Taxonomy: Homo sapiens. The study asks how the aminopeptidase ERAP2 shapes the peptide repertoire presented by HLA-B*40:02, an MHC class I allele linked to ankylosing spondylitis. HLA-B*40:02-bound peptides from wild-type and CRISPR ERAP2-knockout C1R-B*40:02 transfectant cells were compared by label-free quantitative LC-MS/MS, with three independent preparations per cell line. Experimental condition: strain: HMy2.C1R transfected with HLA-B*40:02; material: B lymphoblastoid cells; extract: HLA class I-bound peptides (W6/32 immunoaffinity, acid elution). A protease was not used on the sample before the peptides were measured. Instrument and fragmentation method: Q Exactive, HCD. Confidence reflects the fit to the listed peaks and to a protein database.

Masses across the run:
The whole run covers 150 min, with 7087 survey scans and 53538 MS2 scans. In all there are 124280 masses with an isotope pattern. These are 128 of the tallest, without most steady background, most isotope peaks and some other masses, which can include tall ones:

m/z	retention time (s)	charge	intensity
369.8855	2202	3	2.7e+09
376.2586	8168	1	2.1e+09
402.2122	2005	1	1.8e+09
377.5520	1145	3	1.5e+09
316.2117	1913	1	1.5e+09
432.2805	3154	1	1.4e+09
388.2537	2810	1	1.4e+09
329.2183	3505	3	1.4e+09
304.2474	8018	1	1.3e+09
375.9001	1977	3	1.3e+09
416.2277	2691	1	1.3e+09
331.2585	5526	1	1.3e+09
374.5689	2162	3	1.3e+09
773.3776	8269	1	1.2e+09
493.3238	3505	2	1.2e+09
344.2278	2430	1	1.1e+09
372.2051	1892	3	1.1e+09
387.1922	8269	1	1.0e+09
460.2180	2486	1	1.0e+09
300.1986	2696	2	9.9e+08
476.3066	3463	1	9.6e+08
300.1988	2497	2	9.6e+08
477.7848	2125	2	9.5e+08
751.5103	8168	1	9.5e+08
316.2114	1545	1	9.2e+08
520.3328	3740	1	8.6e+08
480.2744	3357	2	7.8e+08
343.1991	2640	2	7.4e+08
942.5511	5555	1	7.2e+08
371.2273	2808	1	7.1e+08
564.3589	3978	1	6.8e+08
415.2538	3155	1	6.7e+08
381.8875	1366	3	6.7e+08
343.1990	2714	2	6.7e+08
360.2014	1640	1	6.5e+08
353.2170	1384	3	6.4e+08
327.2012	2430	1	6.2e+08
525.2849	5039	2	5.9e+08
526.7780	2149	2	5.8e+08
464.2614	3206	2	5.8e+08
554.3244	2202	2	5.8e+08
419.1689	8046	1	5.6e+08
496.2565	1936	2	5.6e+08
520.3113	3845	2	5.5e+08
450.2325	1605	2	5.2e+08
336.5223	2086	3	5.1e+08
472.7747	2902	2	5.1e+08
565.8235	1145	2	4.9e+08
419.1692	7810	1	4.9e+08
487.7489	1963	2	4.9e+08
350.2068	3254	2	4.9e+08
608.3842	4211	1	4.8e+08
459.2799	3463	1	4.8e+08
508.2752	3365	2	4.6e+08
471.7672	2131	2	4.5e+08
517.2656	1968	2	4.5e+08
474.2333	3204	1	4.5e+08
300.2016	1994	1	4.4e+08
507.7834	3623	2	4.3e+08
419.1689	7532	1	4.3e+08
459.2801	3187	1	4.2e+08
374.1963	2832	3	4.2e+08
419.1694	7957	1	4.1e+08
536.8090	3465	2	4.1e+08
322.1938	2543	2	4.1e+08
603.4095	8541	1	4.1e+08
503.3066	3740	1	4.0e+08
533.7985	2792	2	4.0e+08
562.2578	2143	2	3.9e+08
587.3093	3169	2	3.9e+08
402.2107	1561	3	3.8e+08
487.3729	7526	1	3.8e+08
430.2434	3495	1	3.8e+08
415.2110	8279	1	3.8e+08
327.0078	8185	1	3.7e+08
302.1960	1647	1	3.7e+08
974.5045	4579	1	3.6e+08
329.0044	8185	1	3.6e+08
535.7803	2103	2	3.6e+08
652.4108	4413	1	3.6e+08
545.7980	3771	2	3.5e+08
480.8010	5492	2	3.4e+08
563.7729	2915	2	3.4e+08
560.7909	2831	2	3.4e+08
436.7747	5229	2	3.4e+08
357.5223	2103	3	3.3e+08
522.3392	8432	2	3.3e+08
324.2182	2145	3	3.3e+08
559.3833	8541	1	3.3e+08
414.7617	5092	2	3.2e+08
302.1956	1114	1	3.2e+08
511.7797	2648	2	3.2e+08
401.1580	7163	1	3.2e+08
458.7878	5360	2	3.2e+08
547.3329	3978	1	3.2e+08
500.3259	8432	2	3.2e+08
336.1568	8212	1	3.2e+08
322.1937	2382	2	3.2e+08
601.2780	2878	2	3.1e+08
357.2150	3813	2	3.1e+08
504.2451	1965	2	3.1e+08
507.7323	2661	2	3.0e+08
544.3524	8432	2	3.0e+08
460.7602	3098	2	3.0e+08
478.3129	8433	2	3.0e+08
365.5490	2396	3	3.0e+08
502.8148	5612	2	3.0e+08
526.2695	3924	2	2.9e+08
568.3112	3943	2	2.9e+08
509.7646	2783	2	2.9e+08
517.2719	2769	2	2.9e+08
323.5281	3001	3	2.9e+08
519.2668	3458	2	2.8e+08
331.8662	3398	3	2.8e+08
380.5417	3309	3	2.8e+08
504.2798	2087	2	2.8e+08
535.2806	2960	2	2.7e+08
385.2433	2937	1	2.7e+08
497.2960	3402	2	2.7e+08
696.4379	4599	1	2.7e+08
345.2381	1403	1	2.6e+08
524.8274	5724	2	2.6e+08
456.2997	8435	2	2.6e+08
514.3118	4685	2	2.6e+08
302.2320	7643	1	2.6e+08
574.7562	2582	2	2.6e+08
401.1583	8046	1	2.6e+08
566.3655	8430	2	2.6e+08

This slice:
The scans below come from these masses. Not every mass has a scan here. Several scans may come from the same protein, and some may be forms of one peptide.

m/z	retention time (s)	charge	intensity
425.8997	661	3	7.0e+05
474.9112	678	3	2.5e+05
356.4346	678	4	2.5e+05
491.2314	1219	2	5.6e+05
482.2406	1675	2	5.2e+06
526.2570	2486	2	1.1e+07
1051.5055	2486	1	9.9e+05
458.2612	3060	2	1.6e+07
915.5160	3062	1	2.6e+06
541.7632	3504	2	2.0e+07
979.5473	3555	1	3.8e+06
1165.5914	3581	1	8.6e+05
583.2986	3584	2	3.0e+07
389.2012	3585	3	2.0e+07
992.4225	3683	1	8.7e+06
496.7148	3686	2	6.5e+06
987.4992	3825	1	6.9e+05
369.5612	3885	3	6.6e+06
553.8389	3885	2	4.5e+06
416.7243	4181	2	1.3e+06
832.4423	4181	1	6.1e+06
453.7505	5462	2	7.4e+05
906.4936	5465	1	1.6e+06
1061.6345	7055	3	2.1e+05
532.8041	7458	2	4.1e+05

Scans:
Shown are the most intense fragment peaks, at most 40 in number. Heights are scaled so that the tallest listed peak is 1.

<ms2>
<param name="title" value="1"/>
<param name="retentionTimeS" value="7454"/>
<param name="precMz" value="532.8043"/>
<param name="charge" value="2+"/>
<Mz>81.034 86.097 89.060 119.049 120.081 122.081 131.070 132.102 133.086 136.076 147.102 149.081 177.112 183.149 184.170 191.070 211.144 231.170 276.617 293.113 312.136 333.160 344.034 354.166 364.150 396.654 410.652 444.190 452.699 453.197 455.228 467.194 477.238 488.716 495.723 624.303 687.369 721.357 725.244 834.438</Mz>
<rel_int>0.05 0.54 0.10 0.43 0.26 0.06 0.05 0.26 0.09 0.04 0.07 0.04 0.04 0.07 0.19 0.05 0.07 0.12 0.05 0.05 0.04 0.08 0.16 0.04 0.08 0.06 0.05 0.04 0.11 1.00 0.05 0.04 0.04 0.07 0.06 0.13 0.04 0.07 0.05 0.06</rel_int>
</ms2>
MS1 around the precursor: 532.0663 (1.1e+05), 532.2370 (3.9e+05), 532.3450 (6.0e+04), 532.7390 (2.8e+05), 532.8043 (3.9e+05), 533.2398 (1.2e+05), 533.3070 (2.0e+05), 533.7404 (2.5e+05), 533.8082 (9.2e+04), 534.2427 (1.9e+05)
Peak labels: 132.102 -> y(1)+; 231.170 -> y(2)+; 293.113 -> b(2)+; 364.150 -> b(3)+; 477.238 -> b(4)+; 624.303 -> b(5)+; 721.357 -> b(6)+; 834.438 -> b(7)+; 86.097 -> imm L/I; 120.081 -> imm F; 136.076 -> imm Y
Best candidate: YEALFPLVL (prob. 99%)

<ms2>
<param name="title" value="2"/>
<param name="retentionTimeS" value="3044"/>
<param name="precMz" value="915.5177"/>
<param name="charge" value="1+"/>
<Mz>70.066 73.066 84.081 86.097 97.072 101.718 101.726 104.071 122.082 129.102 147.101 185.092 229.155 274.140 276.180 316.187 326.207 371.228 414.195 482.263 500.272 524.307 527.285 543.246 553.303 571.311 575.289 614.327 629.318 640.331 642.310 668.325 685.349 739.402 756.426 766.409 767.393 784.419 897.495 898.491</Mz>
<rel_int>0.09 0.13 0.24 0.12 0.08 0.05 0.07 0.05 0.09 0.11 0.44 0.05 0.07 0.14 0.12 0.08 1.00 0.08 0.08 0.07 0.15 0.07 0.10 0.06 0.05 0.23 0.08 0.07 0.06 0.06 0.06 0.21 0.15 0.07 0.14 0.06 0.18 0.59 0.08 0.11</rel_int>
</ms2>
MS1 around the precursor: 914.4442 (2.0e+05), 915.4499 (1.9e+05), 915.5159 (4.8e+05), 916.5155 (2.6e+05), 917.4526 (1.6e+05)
Peak labels: 371.228 -> b(3)+; 500.272 -> b(4)+; 571.311 -> b(5)+; 685.349 -> b(6)+; 784.419 -> b(7)+; 527.285 -> y(5)-H2O+; 482.263 -> b(4)-H2O+; 553.303 -> b(5)-H2O+; 668.325 -> b(6)-NH3+; 766.409 -> b(7)-H2O+; 767.393 -> b(7)-NH3+; 756.426 -> a(7)+; 897.495 -> precursor-H2O+; 898.491 -> precursor-NH3+; 414.195 -> int. EANV; 84.081 -> imm K-NH3; 86.097 -> imm L/I
Best candidate: KELEANVL (prob. 99%)

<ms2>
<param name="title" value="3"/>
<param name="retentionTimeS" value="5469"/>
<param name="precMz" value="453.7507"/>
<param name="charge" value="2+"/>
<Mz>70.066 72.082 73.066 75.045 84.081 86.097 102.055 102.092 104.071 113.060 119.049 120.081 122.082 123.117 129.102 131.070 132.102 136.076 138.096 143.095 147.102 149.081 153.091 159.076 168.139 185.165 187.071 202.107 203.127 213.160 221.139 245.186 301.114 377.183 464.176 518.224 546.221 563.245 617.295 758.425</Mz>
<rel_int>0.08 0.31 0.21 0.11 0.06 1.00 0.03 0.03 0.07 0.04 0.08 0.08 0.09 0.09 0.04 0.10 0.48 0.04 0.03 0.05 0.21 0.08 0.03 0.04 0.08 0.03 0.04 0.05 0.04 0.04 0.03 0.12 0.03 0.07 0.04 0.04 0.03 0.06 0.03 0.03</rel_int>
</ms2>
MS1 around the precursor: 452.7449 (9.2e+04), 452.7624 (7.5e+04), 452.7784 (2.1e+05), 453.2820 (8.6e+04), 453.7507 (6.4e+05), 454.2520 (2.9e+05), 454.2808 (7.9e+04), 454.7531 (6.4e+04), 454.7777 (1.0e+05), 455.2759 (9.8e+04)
Peak labels: 132.102 -> y(1)+; 245.186 -> y(2)+; 187.071 -> b(2)+; 301.114 -> b(3)+; 464.176 -> b(4)+; 563.245 -> b(5)+; 546.221 -> b(5)-NH3+; 159.076 -> a(2)+; 185.165 -> int. VL-CO; 213.160 -> int. VL; 377.183 -> int. NYV; 72.082 -> imm V; 86.097 -> imm L/I; 102.055 -> imm E; 136.076 -> imm Y
Best candidate: GENYVVLL (prob. 99%)

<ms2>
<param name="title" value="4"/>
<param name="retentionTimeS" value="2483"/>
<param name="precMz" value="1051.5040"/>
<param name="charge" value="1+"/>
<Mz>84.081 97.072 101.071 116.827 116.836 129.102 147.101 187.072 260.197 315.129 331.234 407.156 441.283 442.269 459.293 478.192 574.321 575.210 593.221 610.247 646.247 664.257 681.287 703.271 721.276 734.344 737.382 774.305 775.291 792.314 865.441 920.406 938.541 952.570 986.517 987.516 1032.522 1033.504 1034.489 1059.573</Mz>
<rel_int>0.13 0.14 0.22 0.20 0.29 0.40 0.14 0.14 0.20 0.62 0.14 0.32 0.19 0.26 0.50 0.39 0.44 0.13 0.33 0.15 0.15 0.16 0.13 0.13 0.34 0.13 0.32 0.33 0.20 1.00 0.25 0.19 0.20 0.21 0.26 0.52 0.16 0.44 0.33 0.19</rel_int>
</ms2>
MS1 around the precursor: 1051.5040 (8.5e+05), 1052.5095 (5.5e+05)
Peak labels: 260.197 -> y(2)+; 331.234 -> y(3)+; 459.293 -> y(4)+; 574.321 -> y(5)+; 737.382 -> y(6)+; 865.441 -> y(7)+; 187.072 -> b(2)+; 315.129 -> b(3)+; 478.192 -> b(4)+; 593.221 -> b(5)+; 721.276 -> b(6)+; 792.314 -> b(7)+; 920.406 -> b(8)+; 441.283 -> y(4)-H2O+; 442.269 -> y(4)-NH3+; 575.210 -> b(5)-H2O+; 703.271 -> b(6)-H2O+; 774.305 -> b(7)-H2O+; 775.291 -> b(7)-NH3+; 1033.504 -> precursor-H2O+; 1034.489 -> precursor-NH3+; 407.156 -> int. QYD; 84.081 -> imm K-NH3; 101.071 -> imm Q
Best candidate: GEQYDQAKL (prob. 99%)

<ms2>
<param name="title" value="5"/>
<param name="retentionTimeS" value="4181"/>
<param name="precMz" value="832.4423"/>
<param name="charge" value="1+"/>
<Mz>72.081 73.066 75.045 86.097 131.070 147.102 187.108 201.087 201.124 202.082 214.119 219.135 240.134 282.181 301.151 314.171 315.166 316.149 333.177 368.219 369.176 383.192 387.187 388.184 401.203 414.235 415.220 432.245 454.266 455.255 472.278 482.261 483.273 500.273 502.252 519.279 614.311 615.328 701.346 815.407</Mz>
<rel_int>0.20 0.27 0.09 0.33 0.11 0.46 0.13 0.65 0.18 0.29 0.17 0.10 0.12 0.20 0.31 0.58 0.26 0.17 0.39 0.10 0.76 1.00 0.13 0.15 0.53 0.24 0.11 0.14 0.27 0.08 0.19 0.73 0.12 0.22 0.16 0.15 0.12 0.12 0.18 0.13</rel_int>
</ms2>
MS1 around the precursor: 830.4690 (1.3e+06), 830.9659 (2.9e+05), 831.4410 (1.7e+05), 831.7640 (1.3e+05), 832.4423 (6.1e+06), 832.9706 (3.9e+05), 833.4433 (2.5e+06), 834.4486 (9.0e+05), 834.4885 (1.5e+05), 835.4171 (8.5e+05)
Peak labels: 219.135 -> y(2)+; 333.177 -> y(3)+; 432.245 -> y(4)+; 519.279 -> y(5)+; 314.171 -> b(3)+; 401.203 -> b(4)+; 500.273 -> b(5)+; 614.311 -> b(6)+; 701.346 -> b(7)+; 201.124 -> y(2)-H2O+; 315.166 -> y(3)-H2O+; 414.235 -> y(4)-H2O+; 415.220 -> y(4)-NH3+; 502.252 -> y(5)-NH3+; 383.192 -> b(4)-H2O+; 482.261 -> b(5)-H2O+; 472.278 -> a(5)+; 815.407 -> precursor-NH3+; 187.108 -> int. SV; 201.087 -> int. EA; 202.082 -> int. NS; 214.119 -> int. VN; 301.151 -> int. SVN; 387.187 -> int. EASV; 388.184 -> int. SVNS; 72.081 -> imm V; 86.097 -> imm L/I
Best candidate: LEASVNSL (prob. 99%)

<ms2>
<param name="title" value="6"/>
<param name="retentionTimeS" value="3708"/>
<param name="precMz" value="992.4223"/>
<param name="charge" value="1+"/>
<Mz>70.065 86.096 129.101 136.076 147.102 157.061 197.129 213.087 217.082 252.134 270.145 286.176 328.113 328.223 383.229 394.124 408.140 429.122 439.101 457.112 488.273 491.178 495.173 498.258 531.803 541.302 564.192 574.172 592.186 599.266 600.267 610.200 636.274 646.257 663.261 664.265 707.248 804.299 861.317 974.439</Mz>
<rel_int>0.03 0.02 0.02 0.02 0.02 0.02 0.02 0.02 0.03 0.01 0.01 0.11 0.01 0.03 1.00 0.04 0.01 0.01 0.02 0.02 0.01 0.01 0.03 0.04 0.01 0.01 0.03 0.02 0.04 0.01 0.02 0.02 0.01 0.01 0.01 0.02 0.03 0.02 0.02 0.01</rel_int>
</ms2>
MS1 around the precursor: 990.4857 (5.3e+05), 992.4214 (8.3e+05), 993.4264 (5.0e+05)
Peak labels: 286.176 -> y(3)+; 383.229 -> y(4)+; 498.258 -> y(5)+; 217.082 -> b(2)+; 495.173 -> b(4)+; 610.200 -> b(5)+; 707.248 -> b(6)+; 804.299 -> b(7)+; 592.186 -> b(5)-H2O+; 213.087 -> int. DP; 252.134 -> int. PPG; 328.113 -> int. DDP; 394.124 -> int. YDD; 408.140 -> int. EYD; 491.178 -> int. YDDP; 70.065 -> imm P; 86.096 -> imm L/I; 136.076 -> imm Y
Best candidate: SEYDDPPGL (prob. 99%)

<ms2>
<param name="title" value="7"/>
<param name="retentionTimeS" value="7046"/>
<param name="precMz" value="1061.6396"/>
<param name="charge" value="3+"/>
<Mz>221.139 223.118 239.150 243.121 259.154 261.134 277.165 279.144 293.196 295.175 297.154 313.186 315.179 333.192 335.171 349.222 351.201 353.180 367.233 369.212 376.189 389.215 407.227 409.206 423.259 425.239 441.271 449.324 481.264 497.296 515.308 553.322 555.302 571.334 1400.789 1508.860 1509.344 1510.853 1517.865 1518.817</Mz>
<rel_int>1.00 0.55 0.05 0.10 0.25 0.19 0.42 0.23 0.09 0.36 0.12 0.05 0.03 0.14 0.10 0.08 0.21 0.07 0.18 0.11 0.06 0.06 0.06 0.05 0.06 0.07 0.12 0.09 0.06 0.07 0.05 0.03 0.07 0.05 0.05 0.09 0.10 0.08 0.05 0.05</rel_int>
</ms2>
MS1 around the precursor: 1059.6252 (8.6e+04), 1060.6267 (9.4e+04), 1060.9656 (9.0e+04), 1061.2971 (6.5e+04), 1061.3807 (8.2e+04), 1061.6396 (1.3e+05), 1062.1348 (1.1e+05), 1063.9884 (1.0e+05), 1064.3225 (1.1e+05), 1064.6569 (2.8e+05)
Peak labels: nothing assigned
Best candidate: unidentified

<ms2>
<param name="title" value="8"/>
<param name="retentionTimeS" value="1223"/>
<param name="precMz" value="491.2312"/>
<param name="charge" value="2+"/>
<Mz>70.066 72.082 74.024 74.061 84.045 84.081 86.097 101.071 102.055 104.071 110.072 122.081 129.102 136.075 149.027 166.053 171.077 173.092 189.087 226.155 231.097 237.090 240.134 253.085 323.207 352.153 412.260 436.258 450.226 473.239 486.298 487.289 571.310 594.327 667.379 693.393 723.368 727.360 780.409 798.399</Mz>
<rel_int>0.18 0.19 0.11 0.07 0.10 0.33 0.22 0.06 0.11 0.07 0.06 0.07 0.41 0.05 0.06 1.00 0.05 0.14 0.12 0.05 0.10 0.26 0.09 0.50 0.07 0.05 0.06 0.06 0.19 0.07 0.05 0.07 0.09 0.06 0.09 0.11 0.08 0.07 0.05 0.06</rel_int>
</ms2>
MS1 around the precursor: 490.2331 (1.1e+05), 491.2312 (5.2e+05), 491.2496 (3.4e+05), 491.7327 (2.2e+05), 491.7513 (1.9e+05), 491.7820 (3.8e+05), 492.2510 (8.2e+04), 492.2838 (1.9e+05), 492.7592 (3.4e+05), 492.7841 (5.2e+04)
Peak labels: 166.053 -> y(1)+; 237.090 -> y(2)+; 723.368 -> y(7)+; 173.092 -> y(2)-CH4SO+; 727.360 -> b(7)-H2O+; 798.399 -> b(8)-H2O+; 102.055 -> a(1)+; 231.097 -> a(2)+; 84.045 -> imm E-H2O; 84.081 -> imm K-NH3; 86.097 -> imm L/I
Best candidate: EEAKSSLAM[+15.9949] (prob. 85%); else another sequence or form (prob. 15%)

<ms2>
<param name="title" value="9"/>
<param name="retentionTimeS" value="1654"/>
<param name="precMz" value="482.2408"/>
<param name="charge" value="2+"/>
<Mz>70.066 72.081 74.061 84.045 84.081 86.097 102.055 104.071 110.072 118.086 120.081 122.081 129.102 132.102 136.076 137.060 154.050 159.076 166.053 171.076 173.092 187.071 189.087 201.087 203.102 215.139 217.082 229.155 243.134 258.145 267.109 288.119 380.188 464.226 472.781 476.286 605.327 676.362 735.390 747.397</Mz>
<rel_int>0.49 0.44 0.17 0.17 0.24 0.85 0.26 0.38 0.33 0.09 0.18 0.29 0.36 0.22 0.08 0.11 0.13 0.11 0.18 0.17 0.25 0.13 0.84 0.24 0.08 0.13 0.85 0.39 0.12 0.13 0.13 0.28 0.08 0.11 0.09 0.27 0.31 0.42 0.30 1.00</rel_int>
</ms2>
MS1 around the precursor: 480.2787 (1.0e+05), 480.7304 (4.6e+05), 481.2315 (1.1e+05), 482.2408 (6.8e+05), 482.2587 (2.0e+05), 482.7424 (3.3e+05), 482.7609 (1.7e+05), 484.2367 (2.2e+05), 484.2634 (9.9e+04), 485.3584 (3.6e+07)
Peak labels: 476.286 -> y(4)+; 605.327 -> y(5)+; 676.362 -> y(6)+; 747.397 -> y(7)+; 217.082 -> b(2)+; 288.119 -> b(3)+; 102.055 -> y(1)-H2O+; 189.087 -> a(2)+; 173.092 -> int. EA-CO; 201.087 -> int. EA; 215.139 -> int. EL-CO; 243.134 -> int. EL; 74.061 -> imm T; 84.045 -> imm E-H2O; 86.097 -> imm L/I
Best candidate: SEAAELRST (prob. 99%)

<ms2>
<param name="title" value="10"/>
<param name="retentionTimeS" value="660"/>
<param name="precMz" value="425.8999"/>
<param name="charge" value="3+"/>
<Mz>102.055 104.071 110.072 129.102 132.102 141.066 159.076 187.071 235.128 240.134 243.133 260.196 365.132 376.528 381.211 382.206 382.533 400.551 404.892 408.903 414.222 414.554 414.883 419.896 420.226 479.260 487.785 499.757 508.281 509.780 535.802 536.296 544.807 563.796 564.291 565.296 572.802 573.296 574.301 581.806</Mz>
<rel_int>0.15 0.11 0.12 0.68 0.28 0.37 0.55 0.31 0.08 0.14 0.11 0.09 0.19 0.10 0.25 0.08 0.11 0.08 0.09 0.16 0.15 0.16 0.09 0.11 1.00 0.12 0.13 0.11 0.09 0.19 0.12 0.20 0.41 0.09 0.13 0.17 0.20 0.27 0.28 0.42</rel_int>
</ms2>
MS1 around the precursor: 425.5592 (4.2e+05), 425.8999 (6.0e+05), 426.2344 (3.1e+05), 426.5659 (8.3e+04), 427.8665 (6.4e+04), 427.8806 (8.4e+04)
Peak labels: 132.102 -> y(1)+; 381.211 -> y(6)++; 509.780 -> y(8)++; 574.301 -> y(9)++; 508.281 -> b(8)++; 572.802 -> b(9)++; 243.133 -> y(2)-H2O+; 565.296 -> y(9)-H2O++; 240.134 -> b(2)-H2O+; 563.796 -> b(9)-H2O++; 564.291 -> b(9)-NH3++; 419.896 -> precursor-H2O+++; 420.226 -> precursor-NH3+++; 102.055 -> imm E
Best candidate: KEKESREKEL (prob. 99%)

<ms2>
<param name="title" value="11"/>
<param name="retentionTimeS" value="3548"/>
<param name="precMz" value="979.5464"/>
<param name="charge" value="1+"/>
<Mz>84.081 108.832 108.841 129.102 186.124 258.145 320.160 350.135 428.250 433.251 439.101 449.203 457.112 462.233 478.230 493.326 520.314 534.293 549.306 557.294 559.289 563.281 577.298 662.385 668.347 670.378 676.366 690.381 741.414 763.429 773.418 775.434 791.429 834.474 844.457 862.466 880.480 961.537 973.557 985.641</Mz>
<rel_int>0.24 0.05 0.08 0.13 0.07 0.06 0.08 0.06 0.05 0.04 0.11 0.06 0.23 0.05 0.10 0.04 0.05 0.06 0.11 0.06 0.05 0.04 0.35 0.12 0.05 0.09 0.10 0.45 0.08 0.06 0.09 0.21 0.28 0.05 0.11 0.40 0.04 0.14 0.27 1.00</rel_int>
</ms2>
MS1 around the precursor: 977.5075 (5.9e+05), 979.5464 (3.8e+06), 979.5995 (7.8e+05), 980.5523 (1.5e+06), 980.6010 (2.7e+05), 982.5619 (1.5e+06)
Peak labels: 258.145 -> b(2)+; 478.230 -> b(4)+; 577.298 -> b(5)+; 690.381 -> b(6)+; 791.429 -> b(7)+; 862.466 -> b(8)+; 559.289 -> b(5)-H2O+; 773.418 -> b(7)-H2O+; 844.457 -> b(8)-H2O+; 549.306 -> a(5)+; 662.385 -> a(6)+; 763.429 -> a(7)+; 834.474 -> a(8)+; 961.537 -> precursor-H2O+; 320.160 -> int. GYV; 350.135 -> int. EGY; 449.203 -> int. EGYV; 84.081 -> imm K-NH3
Best candidate: KEGYVLTAV (prob. 99%)

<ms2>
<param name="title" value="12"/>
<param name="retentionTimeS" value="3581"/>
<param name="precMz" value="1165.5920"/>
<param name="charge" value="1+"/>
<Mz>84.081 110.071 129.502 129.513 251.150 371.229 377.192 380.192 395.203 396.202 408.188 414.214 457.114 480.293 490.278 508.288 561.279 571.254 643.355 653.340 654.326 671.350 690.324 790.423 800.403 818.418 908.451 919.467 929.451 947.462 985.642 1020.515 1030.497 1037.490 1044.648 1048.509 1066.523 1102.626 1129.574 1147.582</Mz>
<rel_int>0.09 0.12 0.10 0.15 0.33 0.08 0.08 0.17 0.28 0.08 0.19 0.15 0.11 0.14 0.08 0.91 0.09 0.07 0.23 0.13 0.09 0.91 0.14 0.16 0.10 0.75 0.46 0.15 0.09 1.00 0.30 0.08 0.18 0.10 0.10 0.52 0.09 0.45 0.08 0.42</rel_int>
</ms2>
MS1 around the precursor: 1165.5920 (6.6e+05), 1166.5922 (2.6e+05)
Peak labels: 908.451 -> y(7)+; 1037.490 -> y(8)+; 395.203 -> b(3)+; 508.288 -> b(4)+; 671.350 -> b(5)+; 818.418 -> b(6)+; 947.462 -> b(7)+; 1048.509 -> b(8)+; 490.278 -> b(4)-H2O+; 653.340 -> b(5)-H2O+; 654.326 -> b(5)-NH3+; 800.403 -> b(6)-H2O+; 929.451 -> b(7)-H2O+; 1030.497 -> b(8)-H2O+; 480.293 -> a(4)+; 643.355 -> a(5)+; 790.423 -> a(6)+; 919.467 -> a(7)+; 1020.515 -> a(8)+; 1147.582 -> precursor-H2O+; 251.150 -> int. HL; 380.192 -> int. EHL; 414.214 -> int. HLY; 561.279 -> int. HLYF; 84.081 -> imm K-NH3; 110.071 -> imm H
Best candidate: KEHLYFETV (prob. 99%)

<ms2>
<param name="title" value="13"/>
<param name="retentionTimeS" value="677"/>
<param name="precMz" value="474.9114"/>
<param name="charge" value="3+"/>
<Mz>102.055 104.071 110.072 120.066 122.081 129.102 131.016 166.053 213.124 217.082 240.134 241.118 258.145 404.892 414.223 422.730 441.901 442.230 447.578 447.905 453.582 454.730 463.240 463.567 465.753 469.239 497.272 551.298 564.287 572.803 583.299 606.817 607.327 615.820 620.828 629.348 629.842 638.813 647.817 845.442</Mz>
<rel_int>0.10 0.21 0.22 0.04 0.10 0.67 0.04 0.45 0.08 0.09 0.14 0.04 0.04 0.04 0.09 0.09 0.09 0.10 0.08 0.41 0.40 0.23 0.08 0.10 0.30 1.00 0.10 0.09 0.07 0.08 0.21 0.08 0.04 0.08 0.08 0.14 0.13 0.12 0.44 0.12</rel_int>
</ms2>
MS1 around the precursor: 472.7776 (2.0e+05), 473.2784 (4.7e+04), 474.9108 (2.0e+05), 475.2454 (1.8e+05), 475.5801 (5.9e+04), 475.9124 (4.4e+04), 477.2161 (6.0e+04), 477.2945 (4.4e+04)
Compared with scan 10, this peptide measures about 147.03 Da heavier. The peaks in common include scan 10's b(9)++. Shifted by that mass, divided by the ion's charge: that scan's y(6)++ to 454.730 (y(7)++ here), y(8)++ to 583.299 (y(9)++ here), y(9)++ to 647.817 (y(10)++ here).
Peak labels: 166.053 -> y(1)+; 454.730 -> y(7)++; 583.299 -> y(9)++; 647.817 -> y(10)++; 258.145 -> b(2)+; 572.803 -> b(9)++; 629.348 -> b(10)++; 422.730 -> y(7)-CH4SO++; 551.298 -> y(9)-CH4SO++; 615.820 -> y(10)-CH4SO++; 638.813 -> y(10)-H2O++; 240.134 -> b(2)-H2O+; 241.118 -> b(2)-NH3+; 497.272 -> b(4)-H2O+; 564.287 -> b(9)-NH3++; 620.828 -> b(10)-NH3++; 453.582 -> precursor-CH4SO+++; 469.239 -> precursor-NH3+++; 217.082 -> int. ES; 102.055 -> imm E
Best candidate: KEKESREKELM[+15.9949] (prob. 99%)

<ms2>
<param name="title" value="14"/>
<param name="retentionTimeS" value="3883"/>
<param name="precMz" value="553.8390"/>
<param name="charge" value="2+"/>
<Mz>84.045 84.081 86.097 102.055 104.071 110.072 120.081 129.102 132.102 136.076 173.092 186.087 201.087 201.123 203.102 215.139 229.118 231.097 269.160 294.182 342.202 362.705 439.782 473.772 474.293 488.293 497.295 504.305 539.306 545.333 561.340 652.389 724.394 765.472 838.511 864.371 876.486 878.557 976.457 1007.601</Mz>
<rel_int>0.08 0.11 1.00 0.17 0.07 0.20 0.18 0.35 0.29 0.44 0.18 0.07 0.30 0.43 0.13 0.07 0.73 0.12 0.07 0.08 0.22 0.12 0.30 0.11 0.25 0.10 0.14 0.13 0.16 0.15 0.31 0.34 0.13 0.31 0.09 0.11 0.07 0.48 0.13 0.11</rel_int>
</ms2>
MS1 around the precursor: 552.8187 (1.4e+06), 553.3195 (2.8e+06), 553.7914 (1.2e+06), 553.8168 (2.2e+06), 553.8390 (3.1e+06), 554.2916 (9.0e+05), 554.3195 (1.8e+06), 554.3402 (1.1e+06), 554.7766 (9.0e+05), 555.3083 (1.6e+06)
Peak labels: 132.102 -> y(1)+; 269.160 -> y(2)+; 539.306 -> y(4)+; 652.389 -> y(5)+; 765.472 -> y(6)+; 878.557 -> y(7)+; 439.782 -> y(7)++; 1007.601 -> y(8)+; 504.305 -> y(8)++; 229.118 -> b(2)+; 342.202 -> b(3)+; 838.511 -> b(7)+; 488.293 -> b(8)++; 201.123 -> a(2)+; 84.045 -> imm E-H2O; 86.097 -> imm L/I; 102.055 -> imm E; 110.072 -> imm H
Best candidate: VELLIRNHL (prob. 99%)

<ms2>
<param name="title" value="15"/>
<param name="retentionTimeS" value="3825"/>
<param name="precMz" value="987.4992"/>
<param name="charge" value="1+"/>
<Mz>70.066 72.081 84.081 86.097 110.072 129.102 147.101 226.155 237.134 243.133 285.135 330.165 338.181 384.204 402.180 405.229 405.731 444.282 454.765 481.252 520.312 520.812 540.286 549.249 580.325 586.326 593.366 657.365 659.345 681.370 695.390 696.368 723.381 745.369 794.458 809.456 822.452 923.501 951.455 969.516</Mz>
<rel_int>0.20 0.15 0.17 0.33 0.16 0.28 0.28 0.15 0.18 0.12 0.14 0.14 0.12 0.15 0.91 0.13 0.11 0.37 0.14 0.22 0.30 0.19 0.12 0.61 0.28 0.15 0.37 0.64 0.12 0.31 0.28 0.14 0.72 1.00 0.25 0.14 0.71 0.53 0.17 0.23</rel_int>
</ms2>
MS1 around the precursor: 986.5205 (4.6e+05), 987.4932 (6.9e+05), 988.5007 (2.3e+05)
Peak labels: 402.180 -> y(3)+; 549.249 -> y(4)+; 745.369 -> y(6)+; 243.133 -> b(2)+; 586.326 -> b(5)+; 723.381 -> b(6)+; 822.452 -> b(7)+; 338.181 -> y(3)-CH4SO+; 681.370 -> y(6)-CH4SO+; 695.390 -> a(6)+; 794.458 -> a(7)+; 923.501 -> precursor-CH4SO+; 237.134 -> int. HV; 285.135 -> int. FH; 384.204 -> int. VFH; 481.252 -> int. PVFH; 580.325 -> int. PVFHV; 70.066 -> imm P; 72.081 -> imm V; 86.097 -> imm L/I; 110.072 -> imm H
Best candidate: IEPVFHVM[+15.9949] (prob. 99%)

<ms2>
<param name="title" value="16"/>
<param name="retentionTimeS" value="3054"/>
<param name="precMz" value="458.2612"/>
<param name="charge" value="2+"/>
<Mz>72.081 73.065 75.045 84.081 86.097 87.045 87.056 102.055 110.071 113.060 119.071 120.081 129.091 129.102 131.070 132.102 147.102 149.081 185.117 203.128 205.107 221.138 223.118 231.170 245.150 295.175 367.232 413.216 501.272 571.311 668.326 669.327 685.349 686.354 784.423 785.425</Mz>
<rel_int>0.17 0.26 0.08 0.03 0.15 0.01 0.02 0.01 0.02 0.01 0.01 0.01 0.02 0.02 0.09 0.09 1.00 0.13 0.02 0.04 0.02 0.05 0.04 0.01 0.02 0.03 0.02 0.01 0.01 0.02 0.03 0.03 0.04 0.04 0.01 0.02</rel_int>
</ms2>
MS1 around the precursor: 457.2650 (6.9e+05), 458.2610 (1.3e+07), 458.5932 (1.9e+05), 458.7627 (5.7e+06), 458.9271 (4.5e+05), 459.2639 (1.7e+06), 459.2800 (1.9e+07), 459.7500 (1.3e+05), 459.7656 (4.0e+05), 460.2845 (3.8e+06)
Same neutral mass as scan 2, at another charge and at about the same time. Recurring here: that scan's b(5)+, b(6)+ and b(7)+.
Peak labels: 132.102 -> y(1)+; 231.170 -> y(2)+; 571.311 -> b(5)+; 685.349 -> b(6)+; 784.423 -> b(7)+; 668.326 -> b(6)-NH3+; 72.081 -> imm V; 84.081 -> imm K-NH3; 86.097 -> imm L/I; 87.056 -> imm N; 102.055 -> imm E
Best candidate: KELEANVL (prob. 90%)

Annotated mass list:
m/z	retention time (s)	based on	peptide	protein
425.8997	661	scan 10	KEKESREKEL	SMC4
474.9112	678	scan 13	KEKESREKELM[+15.9949]	SMC4
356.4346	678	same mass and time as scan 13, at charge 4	KEKESREKELM[+15.9949]	SMC4
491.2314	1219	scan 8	EEAKSSLAM[+15.9949]	SMC4
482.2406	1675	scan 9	SEAAELRST	PALM2AKAP2
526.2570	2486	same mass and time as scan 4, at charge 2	GEQYDQAKL	CNOT1
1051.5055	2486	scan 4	GEQYDQAKL	CNOT1
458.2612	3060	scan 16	KELEANVL	SMC4
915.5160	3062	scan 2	KELEANVL	SMC4
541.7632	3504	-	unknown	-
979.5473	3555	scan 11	KEGYVLTAV	NOMO1 (or a close relative)
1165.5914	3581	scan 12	KEHLYFETV	NOMO1 (or a close relative)
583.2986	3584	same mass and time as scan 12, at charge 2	KEHLYFETV	NOMO1 (or a close relative)
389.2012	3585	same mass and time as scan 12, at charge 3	KEHLYFETV	NOMO1 (or a close relative)
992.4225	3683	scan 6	SEYDDPPGL	CNOT1
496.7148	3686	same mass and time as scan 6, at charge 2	SEYDDPPGL	CNOT1
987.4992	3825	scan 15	IEPVFHVM[+15.9949]	NOMO1 (or a close relative)
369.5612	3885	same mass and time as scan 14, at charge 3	VELLIRNHL	CNOT1
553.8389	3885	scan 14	VELLIRNHL	CNOT1
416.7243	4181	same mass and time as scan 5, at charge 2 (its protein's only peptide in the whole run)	LEASVNSL	GALNTL5 (rests on one peptide)
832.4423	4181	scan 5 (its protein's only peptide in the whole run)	LEASVNSL	GALNTL5 (rests on one peptide)
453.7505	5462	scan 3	GENYVVLL	NOMO1 (or a close relative)
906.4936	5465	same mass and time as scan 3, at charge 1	GENYVVLL	NOMO1 (or a close relative)
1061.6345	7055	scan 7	unknown	-
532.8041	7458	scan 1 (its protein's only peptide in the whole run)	YEALFPLVL	PIGN (rests on one peptide)

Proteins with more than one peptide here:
- Scans 2, 8, 10, 13 and 16: 4 peptides of Structural maintenance of chromosomes protein 4 (SMC4, Q9NTJ3). These scans cover residues 476-486, 584-592 and 840-847 of its 1288 residues.
- Scans 3, 11, 12 and 15: 4 peptides of BOS complex subunit NOMO1 (NOMO1, Q15155). These scans cover residues 320-327, 381-389, 855-863 and 1107-1114 of its 1222 residues. Each could also come from a close relative.
- Scans 4, 6 and 14: 3 peptides of CCR4-NOT transcription complex subunit 1 (CNOT1, A5YKK6). These scans cover residues 549-557, 1728-1736 and 1840-1848 of its 2376 residues.